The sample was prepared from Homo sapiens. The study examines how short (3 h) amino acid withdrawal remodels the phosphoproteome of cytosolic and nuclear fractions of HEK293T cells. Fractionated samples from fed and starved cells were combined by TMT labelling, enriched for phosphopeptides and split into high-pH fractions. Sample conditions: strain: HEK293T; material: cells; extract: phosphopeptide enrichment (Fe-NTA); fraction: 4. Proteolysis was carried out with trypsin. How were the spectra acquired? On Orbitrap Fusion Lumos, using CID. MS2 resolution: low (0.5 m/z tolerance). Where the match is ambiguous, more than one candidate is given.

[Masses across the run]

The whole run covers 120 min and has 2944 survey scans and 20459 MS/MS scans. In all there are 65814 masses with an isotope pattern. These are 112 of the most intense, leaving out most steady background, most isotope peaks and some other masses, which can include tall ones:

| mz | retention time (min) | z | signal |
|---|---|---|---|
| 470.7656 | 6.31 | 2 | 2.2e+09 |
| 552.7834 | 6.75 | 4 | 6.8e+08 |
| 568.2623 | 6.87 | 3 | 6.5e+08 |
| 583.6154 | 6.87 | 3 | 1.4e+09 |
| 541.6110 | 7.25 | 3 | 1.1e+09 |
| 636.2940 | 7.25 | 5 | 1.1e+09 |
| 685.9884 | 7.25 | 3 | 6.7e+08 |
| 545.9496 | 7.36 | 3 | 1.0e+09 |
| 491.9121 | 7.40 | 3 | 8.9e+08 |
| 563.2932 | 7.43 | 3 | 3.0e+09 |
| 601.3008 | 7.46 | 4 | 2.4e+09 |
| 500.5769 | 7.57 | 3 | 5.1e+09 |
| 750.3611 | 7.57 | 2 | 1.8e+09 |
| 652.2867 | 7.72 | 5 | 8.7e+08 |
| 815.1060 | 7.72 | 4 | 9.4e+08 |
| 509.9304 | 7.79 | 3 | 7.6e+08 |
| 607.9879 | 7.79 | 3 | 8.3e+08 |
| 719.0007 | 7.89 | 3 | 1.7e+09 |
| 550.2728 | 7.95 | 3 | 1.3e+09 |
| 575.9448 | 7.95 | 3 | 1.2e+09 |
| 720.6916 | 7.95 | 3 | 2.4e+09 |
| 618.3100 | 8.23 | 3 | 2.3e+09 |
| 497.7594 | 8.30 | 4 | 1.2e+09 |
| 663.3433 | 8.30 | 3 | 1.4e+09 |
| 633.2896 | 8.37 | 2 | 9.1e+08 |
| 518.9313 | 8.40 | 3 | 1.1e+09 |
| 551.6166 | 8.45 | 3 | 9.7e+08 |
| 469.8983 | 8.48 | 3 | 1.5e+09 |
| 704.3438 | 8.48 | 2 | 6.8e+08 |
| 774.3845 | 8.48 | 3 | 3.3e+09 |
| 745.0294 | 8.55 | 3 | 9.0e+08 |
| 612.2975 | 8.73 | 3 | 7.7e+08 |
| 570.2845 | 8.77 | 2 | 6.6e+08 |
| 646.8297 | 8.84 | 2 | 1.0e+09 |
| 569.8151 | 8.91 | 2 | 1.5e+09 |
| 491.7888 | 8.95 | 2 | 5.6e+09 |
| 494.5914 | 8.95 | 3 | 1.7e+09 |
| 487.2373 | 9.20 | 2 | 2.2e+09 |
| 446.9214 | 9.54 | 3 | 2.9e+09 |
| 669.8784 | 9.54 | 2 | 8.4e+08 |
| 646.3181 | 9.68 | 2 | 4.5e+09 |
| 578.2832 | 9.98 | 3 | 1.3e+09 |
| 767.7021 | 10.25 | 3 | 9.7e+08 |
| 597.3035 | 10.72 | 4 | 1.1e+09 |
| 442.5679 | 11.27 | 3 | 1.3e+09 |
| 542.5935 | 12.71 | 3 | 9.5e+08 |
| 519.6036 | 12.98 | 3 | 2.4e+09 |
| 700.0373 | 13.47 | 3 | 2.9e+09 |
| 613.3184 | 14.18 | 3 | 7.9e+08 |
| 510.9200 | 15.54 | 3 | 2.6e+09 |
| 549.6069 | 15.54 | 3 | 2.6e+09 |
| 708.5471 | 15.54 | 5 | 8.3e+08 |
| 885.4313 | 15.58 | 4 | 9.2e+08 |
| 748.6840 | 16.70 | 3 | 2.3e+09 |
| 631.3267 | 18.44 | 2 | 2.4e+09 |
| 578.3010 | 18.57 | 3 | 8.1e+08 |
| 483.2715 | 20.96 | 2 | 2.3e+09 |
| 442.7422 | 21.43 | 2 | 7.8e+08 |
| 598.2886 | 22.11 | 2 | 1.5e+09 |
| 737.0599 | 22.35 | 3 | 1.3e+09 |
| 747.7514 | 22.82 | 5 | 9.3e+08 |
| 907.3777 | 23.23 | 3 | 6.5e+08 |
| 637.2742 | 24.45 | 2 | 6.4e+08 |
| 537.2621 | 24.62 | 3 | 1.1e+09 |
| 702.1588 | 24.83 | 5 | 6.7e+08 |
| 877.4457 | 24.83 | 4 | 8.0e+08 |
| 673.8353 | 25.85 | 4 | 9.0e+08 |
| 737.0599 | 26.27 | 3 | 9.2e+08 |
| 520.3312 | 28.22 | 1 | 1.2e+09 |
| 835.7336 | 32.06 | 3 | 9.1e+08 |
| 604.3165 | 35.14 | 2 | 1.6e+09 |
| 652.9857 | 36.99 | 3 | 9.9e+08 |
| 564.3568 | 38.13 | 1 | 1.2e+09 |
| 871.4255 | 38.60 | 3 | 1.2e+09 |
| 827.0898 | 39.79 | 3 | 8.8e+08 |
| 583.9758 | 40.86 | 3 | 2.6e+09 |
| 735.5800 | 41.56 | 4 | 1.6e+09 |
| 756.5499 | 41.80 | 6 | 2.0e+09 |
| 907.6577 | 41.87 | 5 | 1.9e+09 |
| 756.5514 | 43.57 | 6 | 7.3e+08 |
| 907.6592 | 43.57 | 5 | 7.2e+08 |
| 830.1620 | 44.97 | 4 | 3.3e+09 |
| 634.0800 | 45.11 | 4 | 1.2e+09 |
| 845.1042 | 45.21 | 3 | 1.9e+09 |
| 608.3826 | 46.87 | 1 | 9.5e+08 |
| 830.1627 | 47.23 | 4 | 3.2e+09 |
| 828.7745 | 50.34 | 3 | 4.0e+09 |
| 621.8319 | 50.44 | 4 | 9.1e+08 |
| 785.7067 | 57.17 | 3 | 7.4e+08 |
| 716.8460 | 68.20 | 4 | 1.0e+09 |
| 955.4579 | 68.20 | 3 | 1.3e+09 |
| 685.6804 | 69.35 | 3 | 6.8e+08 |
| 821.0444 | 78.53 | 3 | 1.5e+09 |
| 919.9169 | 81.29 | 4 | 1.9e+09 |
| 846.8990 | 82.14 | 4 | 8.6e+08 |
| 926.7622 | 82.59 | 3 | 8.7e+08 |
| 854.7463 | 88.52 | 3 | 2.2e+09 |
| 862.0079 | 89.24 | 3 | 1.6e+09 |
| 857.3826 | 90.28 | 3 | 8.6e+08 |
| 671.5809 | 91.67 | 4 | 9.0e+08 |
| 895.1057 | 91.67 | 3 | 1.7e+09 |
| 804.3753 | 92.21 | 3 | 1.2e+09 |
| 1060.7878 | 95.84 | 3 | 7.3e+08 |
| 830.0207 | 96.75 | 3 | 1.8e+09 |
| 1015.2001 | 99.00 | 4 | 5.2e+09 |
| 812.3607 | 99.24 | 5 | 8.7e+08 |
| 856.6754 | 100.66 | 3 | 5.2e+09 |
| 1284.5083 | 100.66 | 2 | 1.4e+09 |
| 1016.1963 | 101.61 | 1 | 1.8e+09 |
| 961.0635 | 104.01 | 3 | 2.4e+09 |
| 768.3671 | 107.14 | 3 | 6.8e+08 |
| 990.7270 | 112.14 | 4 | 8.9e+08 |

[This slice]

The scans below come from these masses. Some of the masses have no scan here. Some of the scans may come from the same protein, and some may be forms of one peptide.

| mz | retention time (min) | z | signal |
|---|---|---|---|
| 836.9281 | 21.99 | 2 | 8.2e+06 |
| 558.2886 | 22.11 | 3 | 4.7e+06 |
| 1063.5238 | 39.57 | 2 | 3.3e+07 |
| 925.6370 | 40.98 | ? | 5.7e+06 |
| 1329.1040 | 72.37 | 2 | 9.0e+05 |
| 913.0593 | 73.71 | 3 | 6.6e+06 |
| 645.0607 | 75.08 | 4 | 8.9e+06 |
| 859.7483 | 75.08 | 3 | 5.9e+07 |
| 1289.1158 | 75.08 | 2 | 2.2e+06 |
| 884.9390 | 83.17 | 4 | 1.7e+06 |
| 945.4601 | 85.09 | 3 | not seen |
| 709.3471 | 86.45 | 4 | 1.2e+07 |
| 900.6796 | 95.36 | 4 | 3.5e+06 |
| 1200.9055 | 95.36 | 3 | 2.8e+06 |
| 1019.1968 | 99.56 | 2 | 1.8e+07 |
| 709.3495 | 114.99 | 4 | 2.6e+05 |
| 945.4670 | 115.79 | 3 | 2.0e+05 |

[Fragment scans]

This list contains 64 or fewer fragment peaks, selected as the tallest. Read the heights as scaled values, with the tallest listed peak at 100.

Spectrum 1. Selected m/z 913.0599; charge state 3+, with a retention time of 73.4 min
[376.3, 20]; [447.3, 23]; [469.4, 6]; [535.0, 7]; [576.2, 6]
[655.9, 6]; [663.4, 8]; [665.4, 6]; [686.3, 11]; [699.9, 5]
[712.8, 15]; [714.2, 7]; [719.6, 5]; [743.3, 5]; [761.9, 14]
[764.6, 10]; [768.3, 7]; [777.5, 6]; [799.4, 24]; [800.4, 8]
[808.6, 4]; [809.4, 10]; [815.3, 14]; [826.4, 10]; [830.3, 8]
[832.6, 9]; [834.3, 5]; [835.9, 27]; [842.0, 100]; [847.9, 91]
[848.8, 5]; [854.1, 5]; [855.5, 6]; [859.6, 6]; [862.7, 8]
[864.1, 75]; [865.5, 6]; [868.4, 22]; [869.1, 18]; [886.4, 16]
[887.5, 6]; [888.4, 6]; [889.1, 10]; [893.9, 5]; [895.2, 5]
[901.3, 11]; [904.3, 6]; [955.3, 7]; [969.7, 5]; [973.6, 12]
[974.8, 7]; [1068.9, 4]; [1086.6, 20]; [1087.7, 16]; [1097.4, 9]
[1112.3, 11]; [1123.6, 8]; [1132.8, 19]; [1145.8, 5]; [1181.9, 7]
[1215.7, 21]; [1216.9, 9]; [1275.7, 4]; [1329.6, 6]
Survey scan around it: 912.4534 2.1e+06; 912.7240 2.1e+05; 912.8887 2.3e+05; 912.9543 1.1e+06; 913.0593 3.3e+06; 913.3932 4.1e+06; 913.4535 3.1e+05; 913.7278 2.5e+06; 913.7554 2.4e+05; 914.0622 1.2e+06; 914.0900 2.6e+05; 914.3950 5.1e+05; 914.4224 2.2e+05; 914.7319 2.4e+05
Rank 1: [+229.1629]-ASQGLLSSIENS[+79.9663]ES[+79.9663]DS[+79.9663]SEAK[+229.1629]
Confidence in the match: 50%
Close rivals: [+229.1629]-ASQGLLSSIENS[+79.9663]ESDS[+79.9663]S[+79.9663]EAK[+229.1629] (prob. 25%); [+229.1629]-ASQGLLSSIENS[+79.9663]ES[+79.9663]DSS[+79.9663]EAK[+229.1629] (prob. 20%)
Positional isomers that this scan does not fully resolve.
Protein: Telomere-associated protein RIF1 (RIF1, Q5UIP0)
Ions assigned (first sequence): y1 at 376.3; y2 at 447.3; y3 at 576.2; y9-H3PO4++ at 655.9; y4 at 663.4; b11++ at 665.4; b5 at 686.3; b12-H3PO4++ at 699.9; y10-H3PO4++ at 712.8; y10++ at 761.9; b13-H3PO4++ at 764.6; y11-H3PO4++ at 777.5; b6 at 799.4; b6 13C at 800.4; y11++ at 826.4; y5 at 830.3; b14-H3PO4++ at 847.9; b7-H2O at 868.4; b7 at 886.4; b7 13C at 887.5; b8 at 973.6; b9 at 1086.6; b9 13C at 1087.7; b18-H3PO4++ at 1097.4; y7 at 1112.3; b19-H3PO4++ at 1132.8; b18++ at 1145.8; b10 at 1215.7; b10 13C at 1216.9; b11 at 1329.6

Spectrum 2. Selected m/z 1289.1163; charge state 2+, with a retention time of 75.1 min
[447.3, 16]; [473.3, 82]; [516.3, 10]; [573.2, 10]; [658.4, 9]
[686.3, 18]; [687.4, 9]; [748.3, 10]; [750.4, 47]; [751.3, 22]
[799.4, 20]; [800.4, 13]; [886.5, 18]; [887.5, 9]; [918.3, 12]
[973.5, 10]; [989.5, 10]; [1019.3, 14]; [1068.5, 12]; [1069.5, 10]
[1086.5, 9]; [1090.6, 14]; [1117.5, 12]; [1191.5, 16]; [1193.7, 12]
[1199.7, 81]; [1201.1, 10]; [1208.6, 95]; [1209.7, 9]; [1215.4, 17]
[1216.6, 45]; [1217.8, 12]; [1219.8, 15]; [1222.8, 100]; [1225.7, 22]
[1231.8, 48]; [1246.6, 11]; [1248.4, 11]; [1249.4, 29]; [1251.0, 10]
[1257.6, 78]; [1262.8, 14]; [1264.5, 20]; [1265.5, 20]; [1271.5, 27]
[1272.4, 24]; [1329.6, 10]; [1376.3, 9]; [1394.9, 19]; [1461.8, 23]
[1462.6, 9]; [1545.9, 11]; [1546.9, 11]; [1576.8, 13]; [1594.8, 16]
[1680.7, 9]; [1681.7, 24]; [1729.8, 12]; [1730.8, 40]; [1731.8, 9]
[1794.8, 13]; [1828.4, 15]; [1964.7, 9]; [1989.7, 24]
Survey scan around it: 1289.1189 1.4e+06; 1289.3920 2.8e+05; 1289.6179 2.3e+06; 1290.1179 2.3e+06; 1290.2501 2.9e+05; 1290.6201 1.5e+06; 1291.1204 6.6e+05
Rank 1: [+229.1629]-ASQGLLSSIENSES[+79.9663]DSSEAK[+229.1629]
Confidence in the match: 80%
Close rivals: [+229.1629]-ASQGLLSSIENS[+79.9663]ESDSSEAK[+229.1629] (prob. 10%)
Positional isomers that this scan does not fully resolve.
Protein: Telomere-associated protein RIF1 (RIF1, Q5UIP0)
Ions assigned (first sequence): y2 at 447.3; b3 at 516.3; b4 at 573.2; a5 at 658.4; b5 at 686.3; b5 13C at 687.4; y5 at 750.4; y5 13C at 751.3; b6 at 799.4; b6 13C at 800.4; b7 at 886.5; b7 13C at 887.5; b8 at 973.5; b9-H2O at 1068.5; b9 at 1086.5; y9 at 1248.4; y10-H3PO4 at 1264.5; b11 at 1329.6; y14-H3PO4 at 1680.7; b15-H3PO4 at 1729.8

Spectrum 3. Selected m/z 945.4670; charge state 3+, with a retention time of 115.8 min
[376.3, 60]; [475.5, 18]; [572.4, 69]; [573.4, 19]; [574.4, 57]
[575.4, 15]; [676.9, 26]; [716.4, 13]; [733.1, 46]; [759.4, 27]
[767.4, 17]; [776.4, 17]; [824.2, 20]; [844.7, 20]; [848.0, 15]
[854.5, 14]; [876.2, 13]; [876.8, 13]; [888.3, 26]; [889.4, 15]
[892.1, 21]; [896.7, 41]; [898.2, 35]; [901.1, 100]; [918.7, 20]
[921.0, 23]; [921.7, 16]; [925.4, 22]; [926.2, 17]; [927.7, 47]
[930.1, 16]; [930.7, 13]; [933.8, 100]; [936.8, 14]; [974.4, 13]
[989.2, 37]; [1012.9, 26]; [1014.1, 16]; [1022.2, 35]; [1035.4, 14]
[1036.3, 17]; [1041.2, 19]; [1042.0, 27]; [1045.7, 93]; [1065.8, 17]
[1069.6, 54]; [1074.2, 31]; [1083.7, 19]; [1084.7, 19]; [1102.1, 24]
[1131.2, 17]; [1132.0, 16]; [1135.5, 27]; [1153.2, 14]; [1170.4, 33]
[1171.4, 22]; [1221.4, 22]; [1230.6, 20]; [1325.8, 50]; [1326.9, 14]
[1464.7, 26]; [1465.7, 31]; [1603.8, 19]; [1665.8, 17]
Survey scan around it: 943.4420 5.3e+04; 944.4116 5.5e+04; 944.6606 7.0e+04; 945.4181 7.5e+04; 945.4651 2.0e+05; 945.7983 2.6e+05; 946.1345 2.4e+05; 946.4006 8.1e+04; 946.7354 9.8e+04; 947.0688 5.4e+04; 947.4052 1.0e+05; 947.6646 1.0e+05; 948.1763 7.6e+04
Rank 1: [+229.1629]-EVATEEFNSDISLSDNTT[+79.9663]PVK[+229.1629]
Confidence in the match: 70%
Close rivals: [+229.1629]-EVATEEFNSDISLSDNT[+79.9663]TPVK[+229.1629] (prob. 15%)
Positional isomers that this scan does not fully resolve.
Protein: Telomere-associated protein RIF1 (RIF1, Q5UIP0)
Ions assigned (first sequence): y1 at 376.3; y3 at 572.4; y3 13C at 573.4; b11++ at 733.1; b5 at 759.4; b12-H2O++ at 767.4; b12++ at 776.4; y5 at 854.5; b14++ at 876.8; b6 at 888.3; b6 13C at 889.4; b15++ at 933.8; y15++ at 974.4; b7 at 1035.4; y8 at 1170.4; y8 13C at 1171.4; b11 at 1464.7

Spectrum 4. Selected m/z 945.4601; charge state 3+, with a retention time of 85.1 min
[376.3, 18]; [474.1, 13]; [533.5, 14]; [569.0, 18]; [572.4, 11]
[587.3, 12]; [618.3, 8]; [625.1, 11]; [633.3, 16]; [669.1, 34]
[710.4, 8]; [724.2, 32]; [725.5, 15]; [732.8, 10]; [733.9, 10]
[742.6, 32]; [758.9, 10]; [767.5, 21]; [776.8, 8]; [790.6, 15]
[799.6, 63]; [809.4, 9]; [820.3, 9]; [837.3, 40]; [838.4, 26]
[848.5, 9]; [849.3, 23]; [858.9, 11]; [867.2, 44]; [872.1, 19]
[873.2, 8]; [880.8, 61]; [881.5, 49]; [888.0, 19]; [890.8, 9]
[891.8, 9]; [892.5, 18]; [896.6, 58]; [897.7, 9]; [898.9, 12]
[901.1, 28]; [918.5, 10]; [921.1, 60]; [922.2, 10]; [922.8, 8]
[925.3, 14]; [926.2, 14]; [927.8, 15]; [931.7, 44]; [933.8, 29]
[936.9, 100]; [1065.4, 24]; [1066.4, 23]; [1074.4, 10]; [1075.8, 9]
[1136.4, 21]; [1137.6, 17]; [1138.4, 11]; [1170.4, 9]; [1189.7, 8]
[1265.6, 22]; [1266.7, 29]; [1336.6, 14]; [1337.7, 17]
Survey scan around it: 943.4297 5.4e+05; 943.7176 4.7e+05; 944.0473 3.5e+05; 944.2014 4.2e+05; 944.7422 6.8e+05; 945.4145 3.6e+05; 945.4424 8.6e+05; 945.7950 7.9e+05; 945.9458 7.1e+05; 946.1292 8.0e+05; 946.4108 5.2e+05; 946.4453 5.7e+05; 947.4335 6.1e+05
Rank 1: [+229.1629]-EVATEEFNSDISLSDNTT[+79.9663]PVK[+229.1629]
Confidence in the match: 70%
Close rivals: [+229.1629]-EVATEEFNSDISLSDNT[+79.9663]TPVK[+229.1629] (prob. 15%)
Positional isomers that this scan does not fully resolve.
Protein: Telomere-associated protein RIF1 (RIF1, Q5UIP0)
Ions assigned (first sequence): y1 at 376.3; y3 at 572.4; b11++ at 732.8; y11++ at 742.6; b12-H2O++ at 767.5; y12++ at 799.6; b15++ at 933.8; y8 at 1170.4; y9-H2O at 1265.6; y9-NH3 at 1266.7

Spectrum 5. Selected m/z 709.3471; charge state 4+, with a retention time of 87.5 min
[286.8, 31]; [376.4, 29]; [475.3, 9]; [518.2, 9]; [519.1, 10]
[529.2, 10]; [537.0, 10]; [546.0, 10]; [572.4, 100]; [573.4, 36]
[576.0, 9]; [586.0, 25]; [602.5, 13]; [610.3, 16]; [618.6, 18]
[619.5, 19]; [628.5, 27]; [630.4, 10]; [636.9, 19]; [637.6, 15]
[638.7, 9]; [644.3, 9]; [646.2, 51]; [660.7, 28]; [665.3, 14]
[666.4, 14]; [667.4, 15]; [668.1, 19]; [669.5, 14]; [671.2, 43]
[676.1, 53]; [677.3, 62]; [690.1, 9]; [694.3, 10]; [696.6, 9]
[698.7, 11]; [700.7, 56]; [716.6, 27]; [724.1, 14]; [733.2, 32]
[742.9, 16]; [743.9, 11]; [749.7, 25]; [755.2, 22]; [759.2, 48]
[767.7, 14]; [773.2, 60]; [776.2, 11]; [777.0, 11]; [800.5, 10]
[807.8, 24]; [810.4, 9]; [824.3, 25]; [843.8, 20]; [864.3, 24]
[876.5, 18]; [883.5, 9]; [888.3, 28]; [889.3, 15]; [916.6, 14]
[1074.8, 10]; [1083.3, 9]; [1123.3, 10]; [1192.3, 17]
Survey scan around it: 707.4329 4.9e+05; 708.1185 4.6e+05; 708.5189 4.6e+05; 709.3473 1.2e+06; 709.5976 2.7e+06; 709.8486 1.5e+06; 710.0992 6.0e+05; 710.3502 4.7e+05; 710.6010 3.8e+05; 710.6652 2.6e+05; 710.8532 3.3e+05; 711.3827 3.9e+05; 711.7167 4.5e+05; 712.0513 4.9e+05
Rank 1: [+229.1629]-EVATEEFNSDISLSDNTT[+79.9663]PVK[+229.1629]
Confidence in the match: 65%
Close rivals: [+229.1629]-EVATEEFNSDISLSDNT[+79.9663]TPVK[+229.1629] (prob. 25%)
Positional isomers that this scan does not fully resolve.
Protein: Telomere-associated protein RIF1 (RIF1, Q5UIP0)
Ions assigned (first sequence): y3++ at 286.8; y1 at 376.4; y2 at 475.3; b3 at 529.2; y3 at 572.4; y3 13C at 573.4; b4 at 630.4; y10-H3PO4++ at 636.9; b10-H2O++ at 667.4; b10++ at 676.1; b11++ at 733.2; b5 at 759.2; b12++ at 776.2; y13++ at 843.8; b14++ at 876.5; b6 at 888.3; b6 13C at 889.3; y7 or b18-H3PO4++ at 1083.3

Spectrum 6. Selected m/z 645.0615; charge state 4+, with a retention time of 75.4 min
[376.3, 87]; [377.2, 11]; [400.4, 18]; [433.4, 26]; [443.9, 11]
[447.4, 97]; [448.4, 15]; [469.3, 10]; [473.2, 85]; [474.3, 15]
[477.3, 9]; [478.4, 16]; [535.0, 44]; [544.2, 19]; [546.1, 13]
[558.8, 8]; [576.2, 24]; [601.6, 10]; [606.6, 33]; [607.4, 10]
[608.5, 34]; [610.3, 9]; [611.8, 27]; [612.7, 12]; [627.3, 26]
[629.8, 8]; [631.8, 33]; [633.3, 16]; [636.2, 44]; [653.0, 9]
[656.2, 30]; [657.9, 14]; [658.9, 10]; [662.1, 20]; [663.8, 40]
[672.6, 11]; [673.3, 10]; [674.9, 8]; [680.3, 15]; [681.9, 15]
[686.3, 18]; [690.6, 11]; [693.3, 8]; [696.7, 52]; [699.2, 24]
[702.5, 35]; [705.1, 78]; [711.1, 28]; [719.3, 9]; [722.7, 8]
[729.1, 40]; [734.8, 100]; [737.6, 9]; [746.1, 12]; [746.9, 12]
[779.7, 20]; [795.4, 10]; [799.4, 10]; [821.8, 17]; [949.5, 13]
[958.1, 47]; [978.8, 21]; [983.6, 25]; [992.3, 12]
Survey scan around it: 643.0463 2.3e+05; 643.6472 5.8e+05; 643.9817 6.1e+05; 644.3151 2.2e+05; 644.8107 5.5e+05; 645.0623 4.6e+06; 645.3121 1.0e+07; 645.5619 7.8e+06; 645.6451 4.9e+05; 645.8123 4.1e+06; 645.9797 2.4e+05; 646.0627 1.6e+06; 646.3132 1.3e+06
Rank 1: [+229.1629]-ASQGLLSS[+79.9663]IENSESDSSEAK[+229.1629]
Confidence in the match: 35%
Close rivals: [+229.1629]-ASQGLLSSIENS[+79.9663]ESDSSEAK[+229.1629] (prob. 15%); [+229.1629]-ASQGLLS[+79.9663]SIENSESDSSEAK[+229.1629] (prob. 15%); [+229.1629]-ASQGLLSSIENSES[+79.9663]DSSEAK[+229.1629] (prob. 10%)
Positional isomers that this scan does not fully resolve.
Protein: Telomere-associated protein RIF1 (RIF1, Q5UIP0), if the peptide is right
Ions assigned (first sequence): y1 at 376.3; y1 13C at 377.2; y2 at 447.4; y2 13C at 448.4; y3 at 576.2; b16++ at 958.1

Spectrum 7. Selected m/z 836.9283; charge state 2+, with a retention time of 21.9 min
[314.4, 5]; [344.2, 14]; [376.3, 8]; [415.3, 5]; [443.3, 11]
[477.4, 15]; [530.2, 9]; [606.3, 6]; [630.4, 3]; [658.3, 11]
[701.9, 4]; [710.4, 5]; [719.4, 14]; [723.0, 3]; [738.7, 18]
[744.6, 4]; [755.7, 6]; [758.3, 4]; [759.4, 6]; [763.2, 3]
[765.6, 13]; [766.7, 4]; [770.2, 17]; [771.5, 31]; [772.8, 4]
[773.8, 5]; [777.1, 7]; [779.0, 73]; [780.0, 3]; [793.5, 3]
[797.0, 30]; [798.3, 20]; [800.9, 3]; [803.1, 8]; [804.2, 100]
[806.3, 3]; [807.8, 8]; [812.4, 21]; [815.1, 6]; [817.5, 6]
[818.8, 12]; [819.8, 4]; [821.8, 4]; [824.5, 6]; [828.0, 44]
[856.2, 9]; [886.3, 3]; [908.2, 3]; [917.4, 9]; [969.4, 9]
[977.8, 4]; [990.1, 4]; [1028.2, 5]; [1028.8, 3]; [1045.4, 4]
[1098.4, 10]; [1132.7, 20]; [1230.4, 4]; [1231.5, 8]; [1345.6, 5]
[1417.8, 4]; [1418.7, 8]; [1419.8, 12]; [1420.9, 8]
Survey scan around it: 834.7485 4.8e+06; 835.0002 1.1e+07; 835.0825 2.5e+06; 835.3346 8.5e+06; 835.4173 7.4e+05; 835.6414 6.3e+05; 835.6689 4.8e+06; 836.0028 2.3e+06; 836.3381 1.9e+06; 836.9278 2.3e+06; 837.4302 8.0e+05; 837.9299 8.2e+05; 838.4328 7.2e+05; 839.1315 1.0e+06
Rank 1: [+229.1629]-NVSQES[+79.9663]LETK[+229.1629]
Confidence in the match: 99%
Protein: Telomere-associated protein RIF1 (RIF1, Q5UIP0)
Ions assigned: b1 at 344.2; y1 at 376.3; a2 at 415.3; b2 at 443.3; y2 at 477.4; b3 at 530.2; y3 at 606.3; a4 at 630.4; b4 at 658.3; y4 at 719.4; precursor-H2O++ at 828.0; y6-H3PO4 at 917.4; b7-H3PO4 at 969.4; b8-H3PO4 at 1098.4; y8-H3PO4 at 1132.7

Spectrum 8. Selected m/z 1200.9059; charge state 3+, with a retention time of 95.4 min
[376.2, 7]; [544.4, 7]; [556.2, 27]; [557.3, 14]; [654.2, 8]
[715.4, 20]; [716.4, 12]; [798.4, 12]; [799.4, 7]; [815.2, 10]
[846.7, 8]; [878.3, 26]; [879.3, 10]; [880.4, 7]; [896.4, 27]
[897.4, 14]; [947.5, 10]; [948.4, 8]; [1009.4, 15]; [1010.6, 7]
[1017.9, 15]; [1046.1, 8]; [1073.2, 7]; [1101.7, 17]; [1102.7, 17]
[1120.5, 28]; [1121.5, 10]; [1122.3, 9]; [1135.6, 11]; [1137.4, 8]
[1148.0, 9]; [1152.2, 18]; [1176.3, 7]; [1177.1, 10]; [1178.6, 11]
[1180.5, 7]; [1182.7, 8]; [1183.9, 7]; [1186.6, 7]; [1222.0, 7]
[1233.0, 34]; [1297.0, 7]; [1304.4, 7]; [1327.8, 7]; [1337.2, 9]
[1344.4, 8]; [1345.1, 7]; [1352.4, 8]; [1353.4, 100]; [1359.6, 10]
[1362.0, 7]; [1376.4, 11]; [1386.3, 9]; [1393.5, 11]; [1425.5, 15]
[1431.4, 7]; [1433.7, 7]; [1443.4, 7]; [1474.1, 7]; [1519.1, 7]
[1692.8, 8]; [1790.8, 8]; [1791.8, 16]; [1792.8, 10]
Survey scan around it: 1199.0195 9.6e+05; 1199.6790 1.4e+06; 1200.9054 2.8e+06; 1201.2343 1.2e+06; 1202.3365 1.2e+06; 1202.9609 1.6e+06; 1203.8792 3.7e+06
Rank 1: [+229.1629]-ENT[+79.9663]PPVVISADQMVNEDSQVQIT[+79.9663]PNQK[+229.1629] selected as M+1
Confidence in the match: 75%
Close rivals: [+229.1629]-ENT[+79.9663]PPVVISADQMVN[+0.9840]EDSQVQIT[+79.9663]PNQK[+229.1629] (prob. 10%); [+229.1629]-ENT[+79.9663]PPVVISADQ[+0.9840]MVNEDSQVQIT[+79.9663]PNQK[+229.1629] (prob. 5%)
Deamidation and a 13C precursor both add about 1 Da.
Protein: Telomere-associated protein RIF1 (RIF1, Q5UIP0)
Ions assigned (first sequence): y1 at 376.2; b3-H3PO4 at 556.2; b3 at 654.2; y4 at 715.4; y4 13C at 716.4; y5-H3PO4 at 798.4; y5-H2O at 878.3; y5-H2O 13C at 879.3; y5 at 896.4; y5 13C at 897.4; b6 at 947.5; y6 at 1009.4; y6 13C at 1010.6; b16++ at 1017.9; y7-NH3 at 1120.5; y7-NH3 13C at 1121.5; y7 at 1137.4; b19++ at 1182.7; b22++ at 1352.4; y23-H3PO4++ or y22++ at 1376.4; y23++ at 1425.5; y10-H2O at 1433.7; y24++ at 1474.1; b14-H3PO4 at 1692.8; b14 at 1790.8; y13-H2O at 1791.8; y13-H2O 13C at 1792.8

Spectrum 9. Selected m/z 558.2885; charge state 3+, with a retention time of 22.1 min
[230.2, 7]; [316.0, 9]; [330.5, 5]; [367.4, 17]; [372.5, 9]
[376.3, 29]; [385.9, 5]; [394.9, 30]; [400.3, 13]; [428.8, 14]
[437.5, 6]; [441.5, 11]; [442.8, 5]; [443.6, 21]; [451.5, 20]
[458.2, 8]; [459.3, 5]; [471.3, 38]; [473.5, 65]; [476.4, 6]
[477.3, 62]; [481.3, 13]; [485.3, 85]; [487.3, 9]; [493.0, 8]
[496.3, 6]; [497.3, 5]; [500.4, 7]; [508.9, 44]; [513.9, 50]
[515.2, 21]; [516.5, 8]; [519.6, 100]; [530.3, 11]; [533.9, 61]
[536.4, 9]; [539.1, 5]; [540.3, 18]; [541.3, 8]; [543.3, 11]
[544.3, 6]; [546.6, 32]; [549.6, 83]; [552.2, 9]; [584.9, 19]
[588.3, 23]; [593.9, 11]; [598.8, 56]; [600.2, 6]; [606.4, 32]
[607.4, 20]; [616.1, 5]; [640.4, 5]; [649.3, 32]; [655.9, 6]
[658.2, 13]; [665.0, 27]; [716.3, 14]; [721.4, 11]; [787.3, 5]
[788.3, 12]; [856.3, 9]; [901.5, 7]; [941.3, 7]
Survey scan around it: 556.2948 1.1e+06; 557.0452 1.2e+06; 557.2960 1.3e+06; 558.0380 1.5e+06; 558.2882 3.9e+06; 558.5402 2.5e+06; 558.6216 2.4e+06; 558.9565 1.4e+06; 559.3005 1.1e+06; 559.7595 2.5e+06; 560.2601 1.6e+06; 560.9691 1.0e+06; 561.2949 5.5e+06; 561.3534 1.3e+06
The same neutral mass as scan 7, in a different charge state and at about the same time. Shared peaks include scan 7's b3, y1, y2 and y3.
Rank 1: [+229.1629]-NVSQES[+79.9663]LETK[+229.1629]
Confidence in the match: 98%
Protein: Telomere-associated protein RIF1 (RIF1, Q5UIP0)
Ions assigned: y1 at 376.3; b6-H3PO4++ at 428.8; y2 at 477.3; b7-H3PO4++ at 485.3; b3 at 530.3; y3-H2O at 588.3; b8++ at 598.8; y3 at 606.4; b9++ at 649.3; b5 at 787.3

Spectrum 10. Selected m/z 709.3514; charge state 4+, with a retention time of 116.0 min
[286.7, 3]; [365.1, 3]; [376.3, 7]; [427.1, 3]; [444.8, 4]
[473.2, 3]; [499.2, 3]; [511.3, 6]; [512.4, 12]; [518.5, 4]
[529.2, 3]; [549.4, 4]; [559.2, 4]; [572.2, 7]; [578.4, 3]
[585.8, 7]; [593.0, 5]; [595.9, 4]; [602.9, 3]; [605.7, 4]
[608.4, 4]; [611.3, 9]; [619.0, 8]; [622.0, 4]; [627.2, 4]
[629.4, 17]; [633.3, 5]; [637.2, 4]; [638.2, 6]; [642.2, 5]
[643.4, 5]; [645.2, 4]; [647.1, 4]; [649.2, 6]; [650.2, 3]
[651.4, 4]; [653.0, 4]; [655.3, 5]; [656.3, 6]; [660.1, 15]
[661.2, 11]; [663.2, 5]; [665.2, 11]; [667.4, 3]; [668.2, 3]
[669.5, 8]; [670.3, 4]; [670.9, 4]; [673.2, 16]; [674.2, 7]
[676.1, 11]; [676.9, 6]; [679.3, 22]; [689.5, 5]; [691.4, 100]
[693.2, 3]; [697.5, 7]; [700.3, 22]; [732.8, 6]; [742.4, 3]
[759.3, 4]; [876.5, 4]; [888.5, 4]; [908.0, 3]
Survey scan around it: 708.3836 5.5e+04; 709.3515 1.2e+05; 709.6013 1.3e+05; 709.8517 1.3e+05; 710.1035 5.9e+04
Rank 1: [+229.1629]-EVATEEFNSDISLSDNTT[+79.9663]PVK[+229.1629]
Confidence in the match: 45%
Close rivals: [+229.1629]-EVATEEFNSDISLSDNT[+79.9663]TPVK[+229.1629] (prob. 40%); [+229.1629]-EVATEEFNSDISLS[+79.9663]DNTTPVK[+229.1629] (prob. 5%)
Positional isomers that this scan does not fully resolve.
Protein: Telomere-associated protein RIF1 (RIF1, Q5UIP0)
Ions assigned (first sequence): y1 at 376.3; b10++ at 676.1; b5 at 759.3; b6 at 888.5

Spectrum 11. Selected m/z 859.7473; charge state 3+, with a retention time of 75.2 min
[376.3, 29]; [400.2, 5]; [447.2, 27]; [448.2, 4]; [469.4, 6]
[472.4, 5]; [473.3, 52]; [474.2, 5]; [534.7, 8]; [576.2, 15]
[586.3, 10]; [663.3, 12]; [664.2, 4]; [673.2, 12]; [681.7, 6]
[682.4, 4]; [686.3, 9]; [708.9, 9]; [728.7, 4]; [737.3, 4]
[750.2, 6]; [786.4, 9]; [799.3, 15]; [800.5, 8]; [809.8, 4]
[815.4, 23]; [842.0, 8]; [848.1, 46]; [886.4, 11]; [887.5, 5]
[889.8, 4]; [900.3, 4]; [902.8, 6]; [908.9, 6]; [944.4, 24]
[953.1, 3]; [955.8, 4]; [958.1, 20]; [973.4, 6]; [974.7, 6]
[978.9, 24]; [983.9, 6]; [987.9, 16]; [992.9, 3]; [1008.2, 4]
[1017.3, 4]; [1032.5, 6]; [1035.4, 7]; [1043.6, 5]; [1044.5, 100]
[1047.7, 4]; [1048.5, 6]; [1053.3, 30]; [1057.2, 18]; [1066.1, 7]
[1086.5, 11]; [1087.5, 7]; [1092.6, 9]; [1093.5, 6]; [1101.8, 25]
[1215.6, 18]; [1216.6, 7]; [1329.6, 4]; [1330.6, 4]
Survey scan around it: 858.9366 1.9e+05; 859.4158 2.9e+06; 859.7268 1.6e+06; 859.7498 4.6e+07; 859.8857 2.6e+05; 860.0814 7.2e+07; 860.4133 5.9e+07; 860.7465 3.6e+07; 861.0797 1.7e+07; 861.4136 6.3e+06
Rank 1: [+229.1629]-ASQGLLSSIENSES[+79.9663]DSSEAK[+229.1629]
Confidence in the match: 75%
Close rivals: [+229.1629]-ASQGLLSSIENSESDS[+79.9663]SEAK[+229.1629] (prob. 20%)
Positional isomers that this scan does not fully resolve.
Protein: Telomere-associated protein RIF1 (RIF1, Q5UIP0)
Ions assigned (first sequence): y1 at 376.3; y2 at 447.2; y2 13C at 448.2; y3 at 576.2; y4 at 663.3; y4 13C at 664.2; y10-NH3++ or y10-H2O++ at 673.2; y10++ at 681.7; b5 at 686.3; b12++ at 708.9; y5 at 750.2; b6 at 799.3; b6 13C at 800.5; b14-H2O++ at 848.1; b7 at 886.4; b7 13C at 887.5; y14++ at 889.8; b16-H3PO4++ at 908.9; b16++ at 958.1; b8 at 973.4; b18++ at 1066.1; b9 at 1086.5; b9 13C at 1087.5; b19-H2O++ at 1092.6; b19++ at 1101.8; b10 at 1215.6; b10 13C at 1216.6; b11 at 1329.6; b11 13C at 1330.6

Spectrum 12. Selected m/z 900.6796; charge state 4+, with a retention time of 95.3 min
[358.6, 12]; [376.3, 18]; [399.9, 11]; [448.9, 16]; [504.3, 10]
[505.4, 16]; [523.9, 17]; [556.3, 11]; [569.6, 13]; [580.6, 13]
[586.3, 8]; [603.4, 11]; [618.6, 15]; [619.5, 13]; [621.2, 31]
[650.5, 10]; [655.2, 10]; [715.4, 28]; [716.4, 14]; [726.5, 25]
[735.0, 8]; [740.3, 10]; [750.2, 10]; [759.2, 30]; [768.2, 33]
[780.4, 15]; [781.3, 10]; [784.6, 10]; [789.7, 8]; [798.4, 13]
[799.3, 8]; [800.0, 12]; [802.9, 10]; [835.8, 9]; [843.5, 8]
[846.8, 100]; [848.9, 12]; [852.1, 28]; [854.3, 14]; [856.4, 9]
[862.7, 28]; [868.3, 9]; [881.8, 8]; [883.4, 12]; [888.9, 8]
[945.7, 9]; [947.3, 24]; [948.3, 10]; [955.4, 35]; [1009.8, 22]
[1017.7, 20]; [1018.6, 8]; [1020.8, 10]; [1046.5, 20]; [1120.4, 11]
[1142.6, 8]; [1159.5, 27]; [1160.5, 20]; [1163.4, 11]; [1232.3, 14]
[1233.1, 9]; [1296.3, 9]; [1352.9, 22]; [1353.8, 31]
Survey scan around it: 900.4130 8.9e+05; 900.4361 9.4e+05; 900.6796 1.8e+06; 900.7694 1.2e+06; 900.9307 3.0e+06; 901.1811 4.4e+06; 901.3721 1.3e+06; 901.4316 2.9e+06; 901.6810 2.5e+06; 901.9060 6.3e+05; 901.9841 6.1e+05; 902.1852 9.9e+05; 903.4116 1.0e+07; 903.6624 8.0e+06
Rank 1: [+229.1629]-ENT[+79.9663]PPVVISADQMVNEDSQVQIT[+79.9663]PNQK[+229.1629]
Confidence in the match: 98%
Protein: Telomere-associated protein RIF1 (RIF1, Q5UIP0)
Ions assigned: y1 at 376.3; y5-H3PO4++ at 399.9; y5++ at 448.9; y2 at 504.3; y6++ at 505.4; b3-H3PO4 at 556.3; y7++ at 569.6; y3 at 618.6; y4 at 715.4; y4 13C at 716.4; y10++ at 726.5; y11-H3PO4++ at 735.0; y5-H3PO4 at 798.4; y5-H3PO4 13C at 799.3; b13++ at 846.8; y13-H3PO4++ at 856.4; b6 at 947.3; b6 13C at 948.3; y14++ at 955.4; y6 at 1009.8; b16++ at 1017.7; y15++ at 1020.8; b7 at 1046.5; b8 at 1159.5; b8 13C at 1160.5; b20++ at 1232.3; b21++ at 1296.3; b22++ at 1352.9; y10-H3PO4 at 1353.8

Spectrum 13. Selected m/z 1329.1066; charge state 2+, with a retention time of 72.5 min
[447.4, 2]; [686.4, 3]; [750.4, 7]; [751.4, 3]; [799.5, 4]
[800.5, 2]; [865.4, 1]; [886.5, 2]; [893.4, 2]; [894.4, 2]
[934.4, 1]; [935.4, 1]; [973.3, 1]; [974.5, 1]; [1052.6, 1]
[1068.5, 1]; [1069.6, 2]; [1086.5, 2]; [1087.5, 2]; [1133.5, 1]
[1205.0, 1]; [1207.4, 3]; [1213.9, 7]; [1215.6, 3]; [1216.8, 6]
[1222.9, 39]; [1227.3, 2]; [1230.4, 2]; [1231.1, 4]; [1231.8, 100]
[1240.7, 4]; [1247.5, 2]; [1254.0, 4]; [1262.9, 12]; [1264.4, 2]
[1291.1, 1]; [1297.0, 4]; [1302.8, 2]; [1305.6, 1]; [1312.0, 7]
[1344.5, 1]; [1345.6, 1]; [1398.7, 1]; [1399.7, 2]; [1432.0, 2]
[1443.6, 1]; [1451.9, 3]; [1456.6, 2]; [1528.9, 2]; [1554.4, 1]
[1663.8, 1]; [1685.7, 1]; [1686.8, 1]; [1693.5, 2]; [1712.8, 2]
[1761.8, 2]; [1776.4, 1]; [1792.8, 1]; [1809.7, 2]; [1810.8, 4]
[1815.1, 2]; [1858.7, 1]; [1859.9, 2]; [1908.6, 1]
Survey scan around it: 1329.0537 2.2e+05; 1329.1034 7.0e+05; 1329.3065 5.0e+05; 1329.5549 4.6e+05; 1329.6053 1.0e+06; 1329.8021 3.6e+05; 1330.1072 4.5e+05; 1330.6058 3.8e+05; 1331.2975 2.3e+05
Rank 1: [+229.1629]-ASQGLLSSIENS[+79.9663]ES[+79.9663]DSSEAK[+229.1629]
Confidence in the match: 85%
Protein: Telomere-associated protein RIF1 (RIF1, Q5UIP0)
Ions assigned: b5 at 686.4; y5 at 750.4; y5 13C at 751.4; b6 at 799.5; b6 13C at 800.5; y6 at 865.4; b7 at 886.5; y7-H3PO4 at 934.4; b10 at 1215.6; y10-H3PO4 at 1344.5; b12-H3PO4 at 1398.7; b14 at 1792.8

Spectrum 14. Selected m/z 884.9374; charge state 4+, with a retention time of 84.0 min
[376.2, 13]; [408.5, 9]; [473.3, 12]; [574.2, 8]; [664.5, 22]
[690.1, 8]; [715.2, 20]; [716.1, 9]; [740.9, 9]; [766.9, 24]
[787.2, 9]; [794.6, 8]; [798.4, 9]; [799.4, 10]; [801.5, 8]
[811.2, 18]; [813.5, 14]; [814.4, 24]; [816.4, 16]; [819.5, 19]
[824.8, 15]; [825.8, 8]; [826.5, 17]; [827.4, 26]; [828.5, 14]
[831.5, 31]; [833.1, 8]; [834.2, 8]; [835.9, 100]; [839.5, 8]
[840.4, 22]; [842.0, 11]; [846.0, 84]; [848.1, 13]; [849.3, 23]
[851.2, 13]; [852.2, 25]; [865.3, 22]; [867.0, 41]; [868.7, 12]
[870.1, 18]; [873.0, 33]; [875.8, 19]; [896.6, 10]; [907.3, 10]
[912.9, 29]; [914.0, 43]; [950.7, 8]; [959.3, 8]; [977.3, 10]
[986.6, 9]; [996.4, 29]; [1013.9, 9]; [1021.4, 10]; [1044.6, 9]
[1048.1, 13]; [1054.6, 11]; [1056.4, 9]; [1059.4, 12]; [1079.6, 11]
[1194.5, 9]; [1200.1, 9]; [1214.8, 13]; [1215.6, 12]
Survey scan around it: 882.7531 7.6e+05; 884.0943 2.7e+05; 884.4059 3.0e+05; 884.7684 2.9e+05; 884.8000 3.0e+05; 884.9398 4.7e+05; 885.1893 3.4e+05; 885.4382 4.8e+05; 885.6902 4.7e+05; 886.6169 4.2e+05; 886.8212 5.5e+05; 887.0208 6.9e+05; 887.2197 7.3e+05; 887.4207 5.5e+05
Rank 1: [+229.1629]-ENTPPVVISADQM[+15.9949]VNEDSQVQIT[+79.9663]PNQK[+229.1629] selected as M+1
Confidence in the match: 65%
Close rivals: [+229.1629]-ENTPPVVISADQM[+15.9949]VNEDS[+79.9663]QVQITPNQK[+229.1629] selected as M+1 (prob. 20%)
Positional isomers that this scan does not fully resolve.
Protein: Telomere-associated protein RIF1 (RIF1, Q5UIP0)
Ions assigned (first sequence): y1 at 376.2; b2 at 473.3; b3 at 574.2; y4 at 715.2; y4 13C at 716.1; y5-H3PO4 at 798.4; b13++ at 814.4; y5 or y13-H2O++ at 896.6; b8 at 1079.6; b20++ at 1200.1

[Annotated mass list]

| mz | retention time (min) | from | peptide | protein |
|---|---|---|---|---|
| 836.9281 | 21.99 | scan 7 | [+229.1629]-NVSQES[+79.9663]LETK[+229.1629] | RIF1 |
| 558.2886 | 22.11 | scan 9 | [+229.1629]-NVSQES[+79.9663]LETK[+229.1629] | RIF1 |
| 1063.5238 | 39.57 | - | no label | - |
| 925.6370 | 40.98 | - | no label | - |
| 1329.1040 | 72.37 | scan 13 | [+229.1629]-ASQGLLSSIENS[+79.9663]ES[+79.9663]DSSEAK[+229.1629] | RIF1 |
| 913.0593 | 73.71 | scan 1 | [+229.1629]-ASQGLLSSIENS[+79.9663]ES[+79.9663]DS[+79.9663]SEAK[+229.1629] (site uncertain) | RIF1 |
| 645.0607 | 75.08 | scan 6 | [+229.1629]-ASQGLLSS[+79.9663]IENSESDSSEAK[+229.1629] (only a guess) | RIF1, if the peptide is right |
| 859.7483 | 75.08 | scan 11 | [+229.1629]-ASQGLLSSIENSES[+79.9663]DSSEAK[+229.1629] (site uncertain) | RIF1 |
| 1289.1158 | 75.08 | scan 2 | [+229.1629]-ASQGLLSSIENSES[+79.9663]DSSEAK[+229.1629] (site uncertain) | RIF1 |
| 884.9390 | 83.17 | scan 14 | [+229.1629]-ENTPPVVISADQM[+15.9949]VNEDSQVQIT[+79.9663]PNQK[+229.1629] selected as M+1 (site uncertain) | RIF1 |
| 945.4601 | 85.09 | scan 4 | [+229.1629]-EVATEEFNSDISLSDNTT[+79.9663]PVK[+229.1629] (site uncertain) | RIF1 |
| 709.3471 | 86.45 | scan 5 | [+229.1629]-EVATEEFNSDISLSDNTT[+79.9663]PVK[+229.1629] (site uncertain) | RIF1 |
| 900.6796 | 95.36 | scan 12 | [+229.1629]-ENT[+79.9663]PPVVISADQMVNEDSQVQIT[+79.9663]PNQK[+229.1629] | RIF1 |
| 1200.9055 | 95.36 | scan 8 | [+229.1629]-ENT[+79.9663]PPVVISADQMVNEDSQVQIT[+79.9663]PNQK[+229.1629] selected as M+1 (uncertain) | RIF1 |
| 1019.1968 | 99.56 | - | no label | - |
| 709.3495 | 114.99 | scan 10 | [+229.1629]-EVATEEFNSDISLSDNTT[+79.9663]PVK[+229.1629] (site uncertain) | RIF1 |
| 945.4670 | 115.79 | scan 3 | [+229.1629]-EVATEEFNSDISLSDNTT[+79.9663]PVK[+229.1629] (site uncertain) | RIF1 |

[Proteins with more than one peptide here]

- Scans 1, 2, 3, 4, 5, 7, 8, 9, 10, 11, 12, 13 and 14: 4 peptides of Telomere-associated protein RIF1 (RIF1, Q5UIP0). These scans cover residues 1386-1412, 1541-1560, 1871-1880 and 1963-1983 of its 2472 residues. Scan 6 may belong here too.